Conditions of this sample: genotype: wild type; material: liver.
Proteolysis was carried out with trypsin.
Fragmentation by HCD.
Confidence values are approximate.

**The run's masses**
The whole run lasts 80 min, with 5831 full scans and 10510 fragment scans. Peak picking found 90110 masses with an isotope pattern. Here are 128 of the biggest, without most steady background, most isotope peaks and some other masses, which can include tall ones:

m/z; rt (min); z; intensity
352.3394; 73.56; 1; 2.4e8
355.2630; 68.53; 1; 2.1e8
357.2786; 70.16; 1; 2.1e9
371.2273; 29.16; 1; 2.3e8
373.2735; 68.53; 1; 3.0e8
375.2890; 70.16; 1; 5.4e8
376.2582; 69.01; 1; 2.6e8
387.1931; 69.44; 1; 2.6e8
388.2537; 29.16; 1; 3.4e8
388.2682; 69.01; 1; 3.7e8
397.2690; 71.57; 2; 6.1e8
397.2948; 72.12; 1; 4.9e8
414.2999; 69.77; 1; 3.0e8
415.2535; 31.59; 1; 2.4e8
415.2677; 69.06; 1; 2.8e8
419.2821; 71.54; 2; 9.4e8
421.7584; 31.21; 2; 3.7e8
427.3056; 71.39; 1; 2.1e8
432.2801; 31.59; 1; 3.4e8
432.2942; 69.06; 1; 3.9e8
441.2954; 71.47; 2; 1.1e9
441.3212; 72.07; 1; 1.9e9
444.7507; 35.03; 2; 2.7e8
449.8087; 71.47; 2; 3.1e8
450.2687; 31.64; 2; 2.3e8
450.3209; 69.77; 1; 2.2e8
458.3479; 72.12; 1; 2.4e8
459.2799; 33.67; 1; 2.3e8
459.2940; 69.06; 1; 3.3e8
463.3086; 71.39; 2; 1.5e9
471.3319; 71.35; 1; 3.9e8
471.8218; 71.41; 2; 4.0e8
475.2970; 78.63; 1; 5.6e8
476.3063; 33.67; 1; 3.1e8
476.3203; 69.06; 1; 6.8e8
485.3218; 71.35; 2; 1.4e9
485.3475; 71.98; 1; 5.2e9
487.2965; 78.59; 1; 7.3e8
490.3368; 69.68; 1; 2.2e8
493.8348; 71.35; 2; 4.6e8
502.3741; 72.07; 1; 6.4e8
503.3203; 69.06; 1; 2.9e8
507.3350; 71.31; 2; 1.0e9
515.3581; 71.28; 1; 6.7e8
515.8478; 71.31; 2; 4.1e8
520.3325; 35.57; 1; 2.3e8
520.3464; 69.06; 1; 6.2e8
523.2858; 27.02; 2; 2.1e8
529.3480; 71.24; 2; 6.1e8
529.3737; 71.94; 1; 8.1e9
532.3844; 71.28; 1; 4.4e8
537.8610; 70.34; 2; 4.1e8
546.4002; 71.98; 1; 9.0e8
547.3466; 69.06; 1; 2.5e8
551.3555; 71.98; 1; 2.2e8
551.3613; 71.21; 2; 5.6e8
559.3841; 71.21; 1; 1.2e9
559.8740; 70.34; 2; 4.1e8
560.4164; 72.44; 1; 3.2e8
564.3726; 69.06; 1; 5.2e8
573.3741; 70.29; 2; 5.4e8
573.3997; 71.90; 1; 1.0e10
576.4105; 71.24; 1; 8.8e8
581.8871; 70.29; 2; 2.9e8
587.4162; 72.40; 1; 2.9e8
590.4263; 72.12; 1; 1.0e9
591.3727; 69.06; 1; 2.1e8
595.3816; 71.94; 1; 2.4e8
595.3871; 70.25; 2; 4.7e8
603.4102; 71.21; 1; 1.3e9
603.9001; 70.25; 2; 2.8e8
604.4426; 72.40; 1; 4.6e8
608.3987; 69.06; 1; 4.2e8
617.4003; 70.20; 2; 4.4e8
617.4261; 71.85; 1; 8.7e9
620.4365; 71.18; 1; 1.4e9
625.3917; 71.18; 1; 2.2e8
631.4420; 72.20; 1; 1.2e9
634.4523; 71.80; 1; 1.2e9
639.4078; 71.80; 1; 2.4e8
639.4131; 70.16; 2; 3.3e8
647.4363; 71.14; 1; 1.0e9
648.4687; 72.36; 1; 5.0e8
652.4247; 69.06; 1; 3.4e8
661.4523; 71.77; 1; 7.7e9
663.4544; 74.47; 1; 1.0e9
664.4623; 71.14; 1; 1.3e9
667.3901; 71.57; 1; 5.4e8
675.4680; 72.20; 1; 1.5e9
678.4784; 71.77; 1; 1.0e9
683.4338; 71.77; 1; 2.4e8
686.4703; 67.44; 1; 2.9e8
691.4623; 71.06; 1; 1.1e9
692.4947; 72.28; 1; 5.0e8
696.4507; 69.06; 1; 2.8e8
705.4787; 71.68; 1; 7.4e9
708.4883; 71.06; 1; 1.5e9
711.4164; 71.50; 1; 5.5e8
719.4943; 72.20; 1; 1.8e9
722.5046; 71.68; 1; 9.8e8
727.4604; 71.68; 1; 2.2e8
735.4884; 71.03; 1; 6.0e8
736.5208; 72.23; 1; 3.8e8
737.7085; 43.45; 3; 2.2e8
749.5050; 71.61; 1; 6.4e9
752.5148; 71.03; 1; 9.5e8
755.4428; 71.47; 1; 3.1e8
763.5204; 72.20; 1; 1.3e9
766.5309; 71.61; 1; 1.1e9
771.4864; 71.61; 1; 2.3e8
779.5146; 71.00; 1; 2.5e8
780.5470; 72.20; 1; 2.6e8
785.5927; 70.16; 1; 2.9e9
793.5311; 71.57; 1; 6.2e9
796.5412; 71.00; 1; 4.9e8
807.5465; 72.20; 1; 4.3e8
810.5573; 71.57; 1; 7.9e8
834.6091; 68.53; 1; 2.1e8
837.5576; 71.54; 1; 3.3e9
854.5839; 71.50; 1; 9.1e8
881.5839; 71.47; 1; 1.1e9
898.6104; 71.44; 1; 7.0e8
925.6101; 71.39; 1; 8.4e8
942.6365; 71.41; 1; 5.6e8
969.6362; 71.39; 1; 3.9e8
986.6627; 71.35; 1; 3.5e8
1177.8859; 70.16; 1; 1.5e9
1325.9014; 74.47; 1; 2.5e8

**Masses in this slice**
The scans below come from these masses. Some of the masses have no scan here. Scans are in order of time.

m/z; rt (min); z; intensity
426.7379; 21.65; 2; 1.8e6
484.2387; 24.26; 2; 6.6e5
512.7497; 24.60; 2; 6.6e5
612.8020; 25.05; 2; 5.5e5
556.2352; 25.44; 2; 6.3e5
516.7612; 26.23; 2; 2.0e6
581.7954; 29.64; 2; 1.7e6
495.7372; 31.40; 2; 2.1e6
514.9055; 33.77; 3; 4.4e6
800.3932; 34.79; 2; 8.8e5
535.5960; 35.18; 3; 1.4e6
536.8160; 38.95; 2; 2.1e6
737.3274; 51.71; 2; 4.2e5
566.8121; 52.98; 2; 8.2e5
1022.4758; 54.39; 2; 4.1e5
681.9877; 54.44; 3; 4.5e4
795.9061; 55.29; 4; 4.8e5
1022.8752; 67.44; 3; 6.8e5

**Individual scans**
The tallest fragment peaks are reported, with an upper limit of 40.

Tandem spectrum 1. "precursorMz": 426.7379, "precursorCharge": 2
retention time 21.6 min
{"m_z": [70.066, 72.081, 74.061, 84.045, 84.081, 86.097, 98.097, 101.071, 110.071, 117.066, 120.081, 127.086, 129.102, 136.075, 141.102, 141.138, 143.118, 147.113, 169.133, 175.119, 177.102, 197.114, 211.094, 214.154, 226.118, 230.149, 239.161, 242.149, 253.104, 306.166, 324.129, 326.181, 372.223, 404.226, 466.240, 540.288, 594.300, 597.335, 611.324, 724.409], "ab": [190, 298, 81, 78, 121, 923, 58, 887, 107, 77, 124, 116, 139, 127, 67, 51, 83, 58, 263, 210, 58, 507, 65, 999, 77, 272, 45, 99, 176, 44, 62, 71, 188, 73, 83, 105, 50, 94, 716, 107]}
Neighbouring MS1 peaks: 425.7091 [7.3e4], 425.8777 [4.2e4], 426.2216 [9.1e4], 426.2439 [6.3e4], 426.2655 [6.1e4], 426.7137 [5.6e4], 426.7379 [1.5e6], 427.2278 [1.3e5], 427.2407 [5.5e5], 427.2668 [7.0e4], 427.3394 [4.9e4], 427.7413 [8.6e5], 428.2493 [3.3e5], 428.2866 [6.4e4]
Ion assignments:
  175.119 y1
  540.288 y4
  611.324 y5
  306.166 y5 2+
  724.409 y6
  242.149 b2
  594.300 y5-NH3
  101.071 a1
  214.154 a2
  324.129 int. ADH
  86.097 imm L/I
  110.071 imm H
Best hit: [Carbamidomethyl]-AIADHIR
Confidence: moderate, 80%

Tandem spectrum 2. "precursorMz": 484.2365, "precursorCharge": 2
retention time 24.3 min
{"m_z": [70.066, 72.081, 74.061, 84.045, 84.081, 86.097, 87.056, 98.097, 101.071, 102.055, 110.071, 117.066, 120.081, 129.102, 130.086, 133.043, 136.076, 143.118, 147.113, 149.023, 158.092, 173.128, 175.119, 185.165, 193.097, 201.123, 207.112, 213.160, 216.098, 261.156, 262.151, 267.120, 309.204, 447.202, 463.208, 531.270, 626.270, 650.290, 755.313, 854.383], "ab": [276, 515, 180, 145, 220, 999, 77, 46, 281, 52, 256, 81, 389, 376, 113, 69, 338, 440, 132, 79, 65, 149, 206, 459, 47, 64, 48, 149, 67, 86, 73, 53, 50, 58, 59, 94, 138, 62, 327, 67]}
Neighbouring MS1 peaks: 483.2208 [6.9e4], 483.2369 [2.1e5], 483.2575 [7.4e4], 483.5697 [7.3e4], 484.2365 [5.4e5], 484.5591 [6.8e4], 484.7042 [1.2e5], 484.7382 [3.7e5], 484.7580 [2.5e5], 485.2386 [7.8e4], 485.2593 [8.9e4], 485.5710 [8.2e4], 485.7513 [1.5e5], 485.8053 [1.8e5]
Ion assignments:
  175.119 y1
  463.208 y3
  626.270 y4
  755.313 y5
  854.383 y6
  213.160 b2
  158.092 y1-NH3
  185.165 a2
  72.081 imm V
  84.045 imm E-H2O
  86.097 imm L/I
  101.071 imm Q
  102.055 imm E
  133.043 imm C(cam)
  136.076 imm Y
Best hit: LVEYC[Carbamidomethyl]QR
Confidence: very high, 98%

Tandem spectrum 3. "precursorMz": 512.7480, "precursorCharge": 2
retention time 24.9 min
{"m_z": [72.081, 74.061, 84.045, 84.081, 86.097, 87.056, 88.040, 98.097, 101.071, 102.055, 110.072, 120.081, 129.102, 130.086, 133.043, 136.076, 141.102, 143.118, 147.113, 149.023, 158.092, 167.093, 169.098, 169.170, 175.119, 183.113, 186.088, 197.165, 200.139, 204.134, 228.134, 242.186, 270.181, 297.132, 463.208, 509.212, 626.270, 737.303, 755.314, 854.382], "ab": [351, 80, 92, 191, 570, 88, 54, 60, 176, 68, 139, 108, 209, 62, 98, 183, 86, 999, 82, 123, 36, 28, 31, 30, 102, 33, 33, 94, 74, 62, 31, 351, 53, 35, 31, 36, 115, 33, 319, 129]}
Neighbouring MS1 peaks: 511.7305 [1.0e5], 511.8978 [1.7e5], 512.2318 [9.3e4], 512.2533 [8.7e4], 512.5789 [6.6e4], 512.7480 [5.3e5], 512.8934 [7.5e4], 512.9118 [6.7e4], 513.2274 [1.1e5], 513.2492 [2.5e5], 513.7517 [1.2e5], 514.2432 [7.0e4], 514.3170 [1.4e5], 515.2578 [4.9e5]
Relative to scan 2, the neutral mass is about 57.02 Da heavier. Recurring here: that scan's y1, y3, y4, y5 and y6. Shifted by that mass: scan 2's b2 to 270.181.
Ion assignments:
  175.119 y1
  463.208 y3
  626.270 y4
  755.314 y5
  854.382 y6
  270.181 b2
  158.092 y1-NH3
  737.303 y5-H2O
  143.118 a1
  242.186 a2
  72.081 imm V
  84.045 imm E-H2O
  86.097 imm L/I
  101.071 imm Q
  102.055 imm E
  133.043 imm C(cam)
  136.076 imm Y
Best hit: [Carbamidomethyl]-LVEYC[Carbamidomethyl]QR
Confidence: high, 85%

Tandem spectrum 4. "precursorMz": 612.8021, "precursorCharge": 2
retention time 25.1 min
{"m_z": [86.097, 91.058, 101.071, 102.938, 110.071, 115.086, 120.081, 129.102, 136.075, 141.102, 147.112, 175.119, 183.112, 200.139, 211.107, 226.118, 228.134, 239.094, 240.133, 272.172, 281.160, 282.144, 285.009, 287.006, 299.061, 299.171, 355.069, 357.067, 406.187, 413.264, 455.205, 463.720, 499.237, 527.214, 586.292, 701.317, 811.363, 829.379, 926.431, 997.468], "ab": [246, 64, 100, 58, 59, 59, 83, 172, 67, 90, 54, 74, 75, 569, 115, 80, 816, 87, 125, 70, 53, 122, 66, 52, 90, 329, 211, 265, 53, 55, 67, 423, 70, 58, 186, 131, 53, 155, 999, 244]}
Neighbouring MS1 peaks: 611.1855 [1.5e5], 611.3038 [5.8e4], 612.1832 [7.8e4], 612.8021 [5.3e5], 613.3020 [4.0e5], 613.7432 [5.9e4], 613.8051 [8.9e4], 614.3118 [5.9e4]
Ion assignments:
  272.172 y2
  586.292 y5
  701.317 y6
  829.379 y7
  926.431 y8
  463.720 y8 2+
  997.468 y9
  499.237 y9 2+
  228.134 b2
  299.171 b3
  811.363 y7-H2O
  406.187 y7-H2O 2+
  455.205 y8-NH3 2+
  211.107 b2-NH3
  281.160 b3-H2O
  282.144 b3-NH3
  200.139 a2
  226.118 int. PQ
  86.097 imm L/I
  101.071 imm Q
Best hit: NLAPQDQGERP
Confidence: very high, 99%

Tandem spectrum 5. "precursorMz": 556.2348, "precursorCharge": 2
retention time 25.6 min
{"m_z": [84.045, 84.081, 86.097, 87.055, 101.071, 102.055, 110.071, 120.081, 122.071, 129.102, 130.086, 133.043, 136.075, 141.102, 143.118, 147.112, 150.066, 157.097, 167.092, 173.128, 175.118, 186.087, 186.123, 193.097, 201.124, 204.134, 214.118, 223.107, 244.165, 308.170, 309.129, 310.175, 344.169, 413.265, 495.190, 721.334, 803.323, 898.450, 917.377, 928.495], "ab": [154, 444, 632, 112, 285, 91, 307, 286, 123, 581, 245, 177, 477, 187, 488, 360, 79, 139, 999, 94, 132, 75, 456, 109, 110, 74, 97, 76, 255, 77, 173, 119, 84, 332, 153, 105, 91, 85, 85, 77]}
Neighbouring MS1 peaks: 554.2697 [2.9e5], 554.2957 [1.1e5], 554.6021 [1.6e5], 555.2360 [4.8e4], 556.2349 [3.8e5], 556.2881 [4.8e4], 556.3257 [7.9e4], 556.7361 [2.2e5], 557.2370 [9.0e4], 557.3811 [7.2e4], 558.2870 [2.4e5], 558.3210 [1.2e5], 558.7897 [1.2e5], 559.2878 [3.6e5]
Ion assignments:
  147.112 y1
  310.175 y2
  917.377 y7
  309.129 b2
  495.190 b4
  129.102 y1-H2O
  130.086 y1-NH3
  167.092 a1
  84.081 imm K-NH3
  87.055 imm N
  110.071 imm H
  120.081 imm F
  133.043 imm C(cam)
  136.075 imm Y
Best hit: [Carbamidomethyl]-HNADFC[Carbamidomethyl]YK
Confidence: moderate, 75%
Next best: H[Carbamidomethyl]NADFC[Carbamidomethyl]YK (very low, 15%)
Same sequence; the site is what is uncertain.

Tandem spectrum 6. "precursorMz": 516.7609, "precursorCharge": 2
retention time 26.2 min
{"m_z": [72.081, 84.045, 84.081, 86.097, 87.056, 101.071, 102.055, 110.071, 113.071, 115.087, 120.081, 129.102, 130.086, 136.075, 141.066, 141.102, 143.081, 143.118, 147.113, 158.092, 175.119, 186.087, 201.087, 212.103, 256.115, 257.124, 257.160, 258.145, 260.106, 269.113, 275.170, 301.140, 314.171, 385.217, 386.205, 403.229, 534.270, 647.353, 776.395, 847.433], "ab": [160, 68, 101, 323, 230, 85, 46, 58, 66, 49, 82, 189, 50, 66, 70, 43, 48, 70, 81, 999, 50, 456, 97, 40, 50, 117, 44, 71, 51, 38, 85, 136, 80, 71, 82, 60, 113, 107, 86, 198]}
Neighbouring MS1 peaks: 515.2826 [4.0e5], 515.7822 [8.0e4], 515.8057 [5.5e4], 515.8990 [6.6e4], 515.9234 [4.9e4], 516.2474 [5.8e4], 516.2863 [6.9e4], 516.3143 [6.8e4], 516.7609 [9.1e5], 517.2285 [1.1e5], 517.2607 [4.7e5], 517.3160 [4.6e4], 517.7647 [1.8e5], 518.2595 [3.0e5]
Ion assignments:
  147.113 y1
  275.170 y2
  403.229 y3
  534.270 y4
  647.353 y5
  776.395 y6
  847.433 y7
  186.087 b2
  257.124 b3
  129.102 y1-H2O
  130.086 y1-NH3
  257.160 y2-H2O
  258.145 y2-NH3
  385.217 y3-H2O
  386.205 y3-NH3
  87.056 a1
  158.092 a2
  115.087 int. AA-CO
  143.081 int. AA
  201.087 int. AE
  260.106 int. MQ
  314.171 int. AEL
  84.045 imm E-H2O
  84.081 imm K-NH3
  86.097 imm L/I
  101.071 imm Q
  102.055 imm E
Best hit: [Carbamidomethyl]-GAAELMQQK
Confidence: moderate, 70%

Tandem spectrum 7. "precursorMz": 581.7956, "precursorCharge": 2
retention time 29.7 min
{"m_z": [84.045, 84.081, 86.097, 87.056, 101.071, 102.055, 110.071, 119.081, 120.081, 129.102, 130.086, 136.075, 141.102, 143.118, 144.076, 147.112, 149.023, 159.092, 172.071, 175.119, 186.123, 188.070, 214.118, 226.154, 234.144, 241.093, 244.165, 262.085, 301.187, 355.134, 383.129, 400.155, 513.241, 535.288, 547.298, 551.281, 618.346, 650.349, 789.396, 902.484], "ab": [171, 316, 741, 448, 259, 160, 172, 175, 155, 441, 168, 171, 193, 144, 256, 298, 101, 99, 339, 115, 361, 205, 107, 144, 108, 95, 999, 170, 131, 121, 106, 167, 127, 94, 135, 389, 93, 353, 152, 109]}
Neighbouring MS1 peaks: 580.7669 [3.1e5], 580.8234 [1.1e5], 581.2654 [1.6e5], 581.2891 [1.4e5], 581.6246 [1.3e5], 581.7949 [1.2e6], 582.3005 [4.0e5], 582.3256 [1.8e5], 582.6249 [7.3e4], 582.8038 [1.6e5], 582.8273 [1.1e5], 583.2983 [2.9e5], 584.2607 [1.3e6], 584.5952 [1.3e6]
Ion assignments:
  147.112 y1
  244.165 y2
  551.281 y5
  650.349 y6
  172.071 b2
  400.155 b4
  513.241 b5
  129.102 y1-H2O
  130.086 y1-NH3
  226.154 y2-H2O
  383.129 b4-NH3
  87.056 a1
  144.076 a2
  84.081 imm K-NH3
  86.097 imm L/I
  136.075 imm Y
Best hit: [Carbamidomethyl]-GGNNLVSGYPK
Confidence: moderate, 70%

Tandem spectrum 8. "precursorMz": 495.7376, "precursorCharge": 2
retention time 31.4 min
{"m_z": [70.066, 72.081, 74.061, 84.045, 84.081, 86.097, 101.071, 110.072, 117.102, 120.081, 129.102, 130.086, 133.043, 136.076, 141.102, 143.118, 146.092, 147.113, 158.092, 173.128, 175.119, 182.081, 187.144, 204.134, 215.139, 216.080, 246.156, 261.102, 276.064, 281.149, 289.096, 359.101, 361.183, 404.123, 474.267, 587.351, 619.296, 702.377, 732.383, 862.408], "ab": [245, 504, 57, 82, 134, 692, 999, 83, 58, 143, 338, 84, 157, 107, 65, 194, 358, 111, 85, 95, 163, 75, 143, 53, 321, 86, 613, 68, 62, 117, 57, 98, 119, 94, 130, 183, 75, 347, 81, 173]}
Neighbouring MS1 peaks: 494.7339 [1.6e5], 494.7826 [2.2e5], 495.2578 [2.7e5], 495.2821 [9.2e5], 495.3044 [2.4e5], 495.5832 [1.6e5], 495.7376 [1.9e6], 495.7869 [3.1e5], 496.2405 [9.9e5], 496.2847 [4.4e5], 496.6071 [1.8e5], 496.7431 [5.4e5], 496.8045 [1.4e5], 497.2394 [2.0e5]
Ion assignments:
  175.119 y1
  246.156 y2
  361.183 y3
  474.267 y4
  587.351 y5
  702.377 y6
  862.408 y7
  289.096 b2
  404.123 b3
  158.092 y1-NH3
  101.071 a1
  261.102 a2
  276.064 int. C[Carbamidomethyl]D
  86.097 imm L/I
  133.043 imm C(cam)
Best hit: [Carbamidomethyl]-AC[Carbamidomethyl]DLLDAR
Confidence: high, 90%

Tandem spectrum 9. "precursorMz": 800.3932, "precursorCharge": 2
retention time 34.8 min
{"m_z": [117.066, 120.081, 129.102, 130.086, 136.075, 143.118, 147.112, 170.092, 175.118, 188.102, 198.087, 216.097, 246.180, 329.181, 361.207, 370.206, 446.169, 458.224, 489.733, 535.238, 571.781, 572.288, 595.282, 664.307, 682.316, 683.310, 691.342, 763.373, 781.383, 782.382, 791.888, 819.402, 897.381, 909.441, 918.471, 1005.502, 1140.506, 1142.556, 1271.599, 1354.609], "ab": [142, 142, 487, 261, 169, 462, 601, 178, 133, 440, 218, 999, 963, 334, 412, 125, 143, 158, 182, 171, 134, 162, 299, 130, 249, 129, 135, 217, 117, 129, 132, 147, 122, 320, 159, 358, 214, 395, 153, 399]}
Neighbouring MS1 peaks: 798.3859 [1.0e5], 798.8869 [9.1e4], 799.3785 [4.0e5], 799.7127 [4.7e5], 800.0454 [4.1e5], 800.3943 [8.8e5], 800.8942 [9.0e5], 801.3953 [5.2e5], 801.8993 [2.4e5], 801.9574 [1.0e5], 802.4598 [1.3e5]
Ion assignments:
  147.112 y1
  246.180 y2
  361.207 y3
  691.342 y6
  819.402 y7
  918.471 y8
  1005.502 y9
  1142.556 y10
  571.781 y10 2+
  1271.599 y11
  216.097 b2
  329.181 b3
  458.224 b4
  595.282 b5
  682.316 b6
  781.383 b7
  909.441 b8
  535.238 b9 2+
  1140.506 b10
  1354.609 b12
  129.102 y1-H2O
  130.086 y1-NH3
  198.087 b2-H2O
  664.307 b6-H2O
  763.373 b7-H2O
  117.066 a1
  188.102 a2
  446.169 int. C[Carbamidomethyl]AVD
  572.288 y10 2+ isotope
Best hit: [Carbamidomethyl]-SALEHSVQC[Carbamidomethyl]AVDVK
Confidence: moderate, 70%

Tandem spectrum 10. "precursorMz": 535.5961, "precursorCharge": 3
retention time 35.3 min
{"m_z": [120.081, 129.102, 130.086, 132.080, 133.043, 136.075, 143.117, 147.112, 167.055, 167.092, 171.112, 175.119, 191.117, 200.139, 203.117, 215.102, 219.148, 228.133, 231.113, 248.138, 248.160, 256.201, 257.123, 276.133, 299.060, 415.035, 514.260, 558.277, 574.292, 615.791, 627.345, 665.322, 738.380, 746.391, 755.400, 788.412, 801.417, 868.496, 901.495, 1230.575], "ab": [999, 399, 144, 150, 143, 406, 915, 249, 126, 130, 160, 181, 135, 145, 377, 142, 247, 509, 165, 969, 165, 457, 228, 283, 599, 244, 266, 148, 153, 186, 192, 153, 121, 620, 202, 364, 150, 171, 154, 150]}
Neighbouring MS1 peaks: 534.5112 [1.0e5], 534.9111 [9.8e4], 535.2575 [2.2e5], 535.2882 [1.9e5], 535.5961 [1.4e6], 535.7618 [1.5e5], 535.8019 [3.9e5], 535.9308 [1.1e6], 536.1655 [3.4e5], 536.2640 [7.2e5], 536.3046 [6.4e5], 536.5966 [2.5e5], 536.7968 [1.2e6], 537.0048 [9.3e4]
Ion assignments:
  147.112 y1
  248.160 y2
  514.260 y4
  627.345 y5
  755.400 y6
  868.496 y7
  558.277 y9 2+
  1230.575 y10
  615.791 y10 2+
  665.322 y11 2+
  276.133 b2
  129.102 y1-H2O
  130.086 y1-NH3
  738.380 y6-NH3
  248.138 a2
  120.081 imm F
  133.043 imm C(cam)
Best hit: [Carbamidomethyl]-AFVDSC[Carbamidomethyl]LQLHETK
Confidence: moderate, 65%

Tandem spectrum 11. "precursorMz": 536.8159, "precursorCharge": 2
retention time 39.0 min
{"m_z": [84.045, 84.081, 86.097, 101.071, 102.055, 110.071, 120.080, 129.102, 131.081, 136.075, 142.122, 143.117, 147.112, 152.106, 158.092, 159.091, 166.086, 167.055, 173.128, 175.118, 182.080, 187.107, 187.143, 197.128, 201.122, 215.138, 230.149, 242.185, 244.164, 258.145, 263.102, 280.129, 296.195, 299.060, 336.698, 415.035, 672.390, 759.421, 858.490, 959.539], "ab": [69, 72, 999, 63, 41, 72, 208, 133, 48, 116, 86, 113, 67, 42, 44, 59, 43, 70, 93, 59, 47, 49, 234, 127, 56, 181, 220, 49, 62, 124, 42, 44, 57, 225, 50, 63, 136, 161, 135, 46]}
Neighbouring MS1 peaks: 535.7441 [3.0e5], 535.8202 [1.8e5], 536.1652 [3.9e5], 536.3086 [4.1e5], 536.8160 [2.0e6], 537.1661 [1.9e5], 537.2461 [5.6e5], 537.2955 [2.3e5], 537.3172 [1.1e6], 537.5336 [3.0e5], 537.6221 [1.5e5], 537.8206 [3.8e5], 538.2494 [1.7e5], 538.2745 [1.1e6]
Ion assignments:
  147.112 y1
  672.390 y6
  336.698 y6 2+
  759.421 y7
  858.490 y8
  959.539 y9
  215.138 b2
  129.102 y1-H2O
  242.185 y2-H2O
  197.128 b2-H2O
  296.195 b3-H2O
  187.143 a2
  173.128 int. TV-CO
  187.107 int. VS
  201.122 int. TV
  84.045 imm E-H2O
  84.081 imm K-NH3
  86.097 imm L/I
  102.055 imm E
Best hit: LTVSPESVLK
Confidence: very high, 99%

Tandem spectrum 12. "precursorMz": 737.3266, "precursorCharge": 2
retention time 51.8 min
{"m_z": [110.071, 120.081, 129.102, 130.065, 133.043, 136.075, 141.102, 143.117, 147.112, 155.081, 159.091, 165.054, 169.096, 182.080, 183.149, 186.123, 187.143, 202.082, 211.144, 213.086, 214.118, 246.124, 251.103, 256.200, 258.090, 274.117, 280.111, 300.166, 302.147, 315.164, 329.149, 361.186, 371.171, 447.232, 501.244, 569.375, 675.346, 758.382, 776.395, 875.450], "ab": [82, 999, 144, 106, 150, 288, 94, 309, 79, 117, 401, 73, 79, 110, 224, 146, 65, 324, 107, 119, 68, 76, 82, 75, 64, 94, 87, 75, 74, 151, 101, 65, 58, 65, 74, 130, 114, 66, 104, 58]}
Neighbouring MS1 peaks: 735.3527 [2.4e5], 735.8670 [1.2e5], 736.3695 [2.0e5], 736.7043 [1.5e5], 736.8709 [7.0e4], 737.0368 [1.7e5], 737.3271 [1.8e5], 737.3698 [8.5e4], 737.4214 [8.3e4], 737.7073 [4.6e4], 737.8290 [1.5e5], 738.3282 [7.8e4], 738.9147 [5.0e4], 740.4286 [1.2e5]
Ion assignments:
  182.080 y1
  329.149 y2
  202.082 b2
  315.164 b3
  501.244 b4
  120.081 imm F
  133.043 imm C(cam)
  136.075 imm Y
  159.091 imm W
Best hit: SNIWVAGDAAC[Carbamidomethyl]FY
Confidence: moderate, 75%

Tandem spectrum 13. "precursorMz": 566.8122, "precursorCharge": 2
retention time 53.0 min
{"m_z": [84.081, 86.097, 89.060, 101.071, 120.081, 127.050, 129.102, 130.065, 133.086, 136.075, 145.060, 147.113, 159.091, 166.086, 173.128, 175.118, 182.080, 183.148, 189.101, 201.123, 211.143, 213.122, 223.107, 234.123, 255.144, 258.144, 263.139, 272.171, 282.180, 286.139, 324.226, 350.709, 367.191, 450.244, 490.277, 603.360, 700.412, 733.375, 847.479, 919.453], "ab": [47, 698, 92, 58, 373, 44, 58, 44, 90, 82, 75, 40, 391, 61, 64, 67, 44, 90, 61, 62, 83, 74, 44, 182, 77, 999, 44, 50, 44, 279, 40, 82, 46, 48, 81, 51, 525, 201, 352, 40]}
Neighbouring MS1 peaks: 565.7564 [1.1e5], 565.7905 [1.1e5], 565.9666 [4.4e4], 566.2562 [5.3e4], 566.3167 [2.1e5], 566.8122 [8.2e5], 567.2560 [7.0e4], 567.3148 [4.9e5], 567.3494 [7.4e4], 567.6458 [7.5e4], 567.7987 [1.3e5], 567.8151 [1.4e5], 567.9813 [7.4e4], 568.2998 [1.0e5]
Ion assignments:
  175.118 y1
  272.171 y2
  490.277 y4
  603.360 y5
  700.412 y6
  350.709 y6 2+
  847.479 y7
  286.139 b2
  255.144 y2-NH3
  145.060 a1
  258.144 a2
  183.148 int. PI-CO
  211.143 int. PI
  282.180 int. PIA
  86.097 imm L/I
  120.081 imm F
Best hit: [Carbamidomethyl]-DIFPIAFPR
Confidence: low, 60%
Next best: D[Carbamidomethyl]IFPIAFPR (very low, 5%)
Same sequence; the site is what is uncertain.

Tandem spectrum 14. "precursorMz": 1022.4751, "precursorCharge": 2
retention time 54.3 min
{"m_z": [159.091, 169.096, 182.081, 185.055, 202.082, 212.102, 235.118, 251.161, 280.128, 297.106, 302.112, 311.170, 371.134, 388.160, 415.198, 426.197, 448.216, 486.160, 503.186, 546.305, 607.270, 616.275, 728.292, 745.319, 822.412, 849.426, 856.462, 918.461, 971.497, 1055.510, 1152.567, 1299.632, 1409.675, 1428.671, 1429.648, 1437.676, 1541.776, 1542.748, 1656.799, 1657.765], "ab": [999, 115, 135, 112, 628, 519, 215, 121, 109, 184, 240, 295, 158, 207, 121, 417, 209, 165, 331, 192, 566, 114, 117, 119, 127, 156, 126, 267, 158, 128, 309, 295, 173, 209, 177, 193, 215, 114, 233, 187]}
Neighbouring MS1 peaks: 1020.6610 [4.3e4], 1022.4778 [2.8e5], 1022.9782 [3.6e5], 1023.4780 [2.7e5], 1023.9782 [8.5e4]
Ion assignments:
  182.081 y1
  297.106 y2
  607.270 y5
  918.461 y8
  1055.510 y9
  1152.567 y10
  1299.632 y11
  1428.671 y12
  1541.776 y13
  1656.799 y14
  202.082 b2
  388.160 b3
  503.186 b4
  616.275 b5
  745.319 b6
  1437.676 b12
  185.055 b2-NH3
  371.134 b3-NH3
  486.160 b4-NH3
  728.292 b6-NH3
  1409.675 a12
  212.102 int. PN
  235.118 int. PH
  302.112 int. WD
  311.170 int. PNV
  415.198 int. WDL
  426.197 int. PNVD
  546.305 int. PHPTL
  159.091 imm W
Best hit: SNWDLEFPHPTLPNVDY
Confidence: very high, 99%

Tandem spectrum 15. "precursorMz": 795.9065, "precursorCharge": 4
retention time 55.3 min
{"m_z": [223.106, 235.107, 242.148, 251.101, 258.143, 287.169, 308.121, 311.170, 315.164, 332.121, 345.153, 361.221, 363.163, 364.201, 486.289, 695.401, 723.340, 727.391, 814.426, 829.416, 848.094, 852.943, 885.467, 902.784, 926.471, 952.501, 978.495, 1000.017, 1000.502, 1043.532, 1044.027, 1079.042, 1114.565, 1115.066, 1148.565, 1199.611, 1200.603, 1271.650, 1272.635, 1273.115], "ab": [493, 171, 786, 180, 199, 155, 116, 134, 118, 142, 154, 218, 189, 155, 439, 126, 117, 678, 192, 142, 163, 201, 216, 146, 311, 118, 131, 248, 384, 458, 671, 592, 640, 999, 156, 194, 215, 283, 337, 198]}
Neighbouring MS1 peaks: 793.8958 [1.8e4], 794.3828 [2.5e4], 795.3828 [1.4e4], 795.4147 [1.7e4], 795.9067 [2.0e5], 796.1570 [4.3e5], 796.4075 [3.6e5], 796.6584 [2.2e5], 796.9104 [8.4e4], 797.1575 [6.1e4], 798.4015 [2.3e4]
Ion assignments:
  486.289 y4
  287.169 y5 2+
  727.391 y7
  364.201 y7 2+
  814.426 y8
  885.467 y9
  1000.502 y10
  852.943 y16 2+
  926.471 y17 2+
  1000.017 y18 2+
  1043.532 y19 2+
  1079.042 y20 2+
  1114.565 y21 2+
  1199.611 y23 2+
  1271.650 y25 2+
  848.094 y25 3+
  242.148 b3
  1148.565 b22 2+
  258.143 y2-H2O
  223.106 int. SY-CO
  235.107 int. FS
  251.101 int. SY
  308.121 int. SYG
  315.164 int. KDA
  363.163 int. GAFS
  1044.027 y19 2+ isotope
  1115.066 y21 2+ isotope
Best hit: IGAFSYGSGLAASFFSFRVSKDASPGSPLEK
Confidence: very high, 99%

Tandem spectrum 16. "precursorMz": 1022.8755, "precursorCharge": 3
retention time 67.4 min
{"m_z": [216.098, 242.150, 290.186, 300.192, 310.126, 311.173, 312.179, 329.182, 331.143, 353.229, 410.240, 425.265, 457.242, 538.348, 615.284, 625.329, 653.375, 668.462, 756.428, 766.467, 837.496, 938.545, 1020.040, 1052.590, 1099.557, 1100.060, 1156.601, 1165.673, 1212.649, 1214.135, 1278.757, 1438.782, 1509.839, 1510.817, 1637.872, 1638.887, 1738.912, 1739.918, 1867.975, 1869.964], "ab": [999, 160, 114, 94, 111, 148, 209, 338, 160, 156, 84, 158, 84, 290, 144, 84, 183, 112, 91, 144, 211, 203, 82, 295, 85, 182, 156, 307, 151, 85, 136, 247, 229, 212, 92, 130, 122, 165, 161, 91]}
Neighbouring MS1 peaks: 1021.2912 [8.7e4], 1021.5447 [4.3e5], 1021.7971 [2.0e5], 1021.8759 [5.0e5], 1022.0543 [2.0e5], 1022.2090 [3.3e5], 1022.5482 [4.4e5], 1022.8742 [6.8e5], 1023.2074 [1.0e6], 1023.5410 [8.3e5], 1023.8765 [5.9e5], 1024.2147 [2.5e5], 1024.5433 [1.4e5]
Ion assignments:
  312.179 y2
  425.265 y3
  538.348 y4
  653.375 y5
  766.467 y6
  837.496 y7
  938.545 y8
  1052.590 y9
  1165.673 y10
  1278.757 y11
  1438.782 y12
  1509.839 y13
  1637.872 y14
  1738.912 y15
  1867.975 y16
  1099.557 y19 2+
  1212.649 y21 2+
  216.098 b2
  329.182 b3
  457.242 b4
  756.428 b7
  410.240 y7-H2O 2+
  311.173 b3-H2O
  625.329 b6-H2O
  242.150 int. QL
  300.192 int. SVL
  331.143 int. LC[Carbamidomethyl]G
  1100.060 y19 2+ isotope
  1638.887 y14 isotope
  1739.918 y15 isotope
Best hit: SQLQSVLLC[Carbamidomethyl]GIETQAC[Carbamidomethyl]ILNTALDLLHR
Confidence: very high, 99%

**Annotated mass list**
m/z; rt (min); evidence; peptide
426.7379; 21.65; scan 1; [Carbamidomethyl]-AIADHIR (uncertain)
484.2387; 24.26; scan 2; LVEYC[Carbamidomethyl]QR
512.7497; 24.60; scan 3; [Carbamidomethyl]-LVEYC[Carbamidomethyl]QR
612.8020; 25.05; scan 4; NLAPQDQGERP
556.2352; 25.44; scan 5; [Carbamidomethyl]-HNADFC[Carbamidomethyl]YK (site uncertain)
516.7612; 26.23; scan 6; [Carbamidomethyl]-GAAELMQQK (uncertain)
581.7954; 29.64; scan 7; [Carbamidomethyl]-GGNNLVSGYPK (uncertain)
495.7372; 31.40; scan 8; [Carbamidomethyl]-AC[Carbamidomethyl]DLLDAR
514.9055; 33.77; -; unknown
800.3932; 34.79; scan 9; [Carbamidomethyl]-SALEHSVQC[Carbamidomethyl]AVDVK (uncertain)
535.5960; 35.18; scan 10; [Carbamidomethyl]-AFVDSC[Carbamidomethyl]LQLHETK (uncertain)
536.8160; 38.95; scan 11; LTVSPESVLK
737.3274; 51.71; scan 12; SNIWVAGDAAC[Carbamidomethyl]FY (uncertain)
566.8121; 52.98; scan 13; [Carbamidomethyl]-DIFPIAFPR (uncertain)
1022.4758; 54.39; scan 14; SNWDLEFPHPTLPNVDY
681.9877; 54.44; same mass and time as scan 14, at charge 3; SNWDLEFPHPTLPNVDY
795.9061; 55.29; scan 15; IGAFSYGSGLAASFFSFRVSKDASPGSPLEK
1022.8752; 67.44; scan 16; SQLQSVLLC[Carbamidomethyl]GIETQAC[Carbamidomethyl]ILNTALDLLHR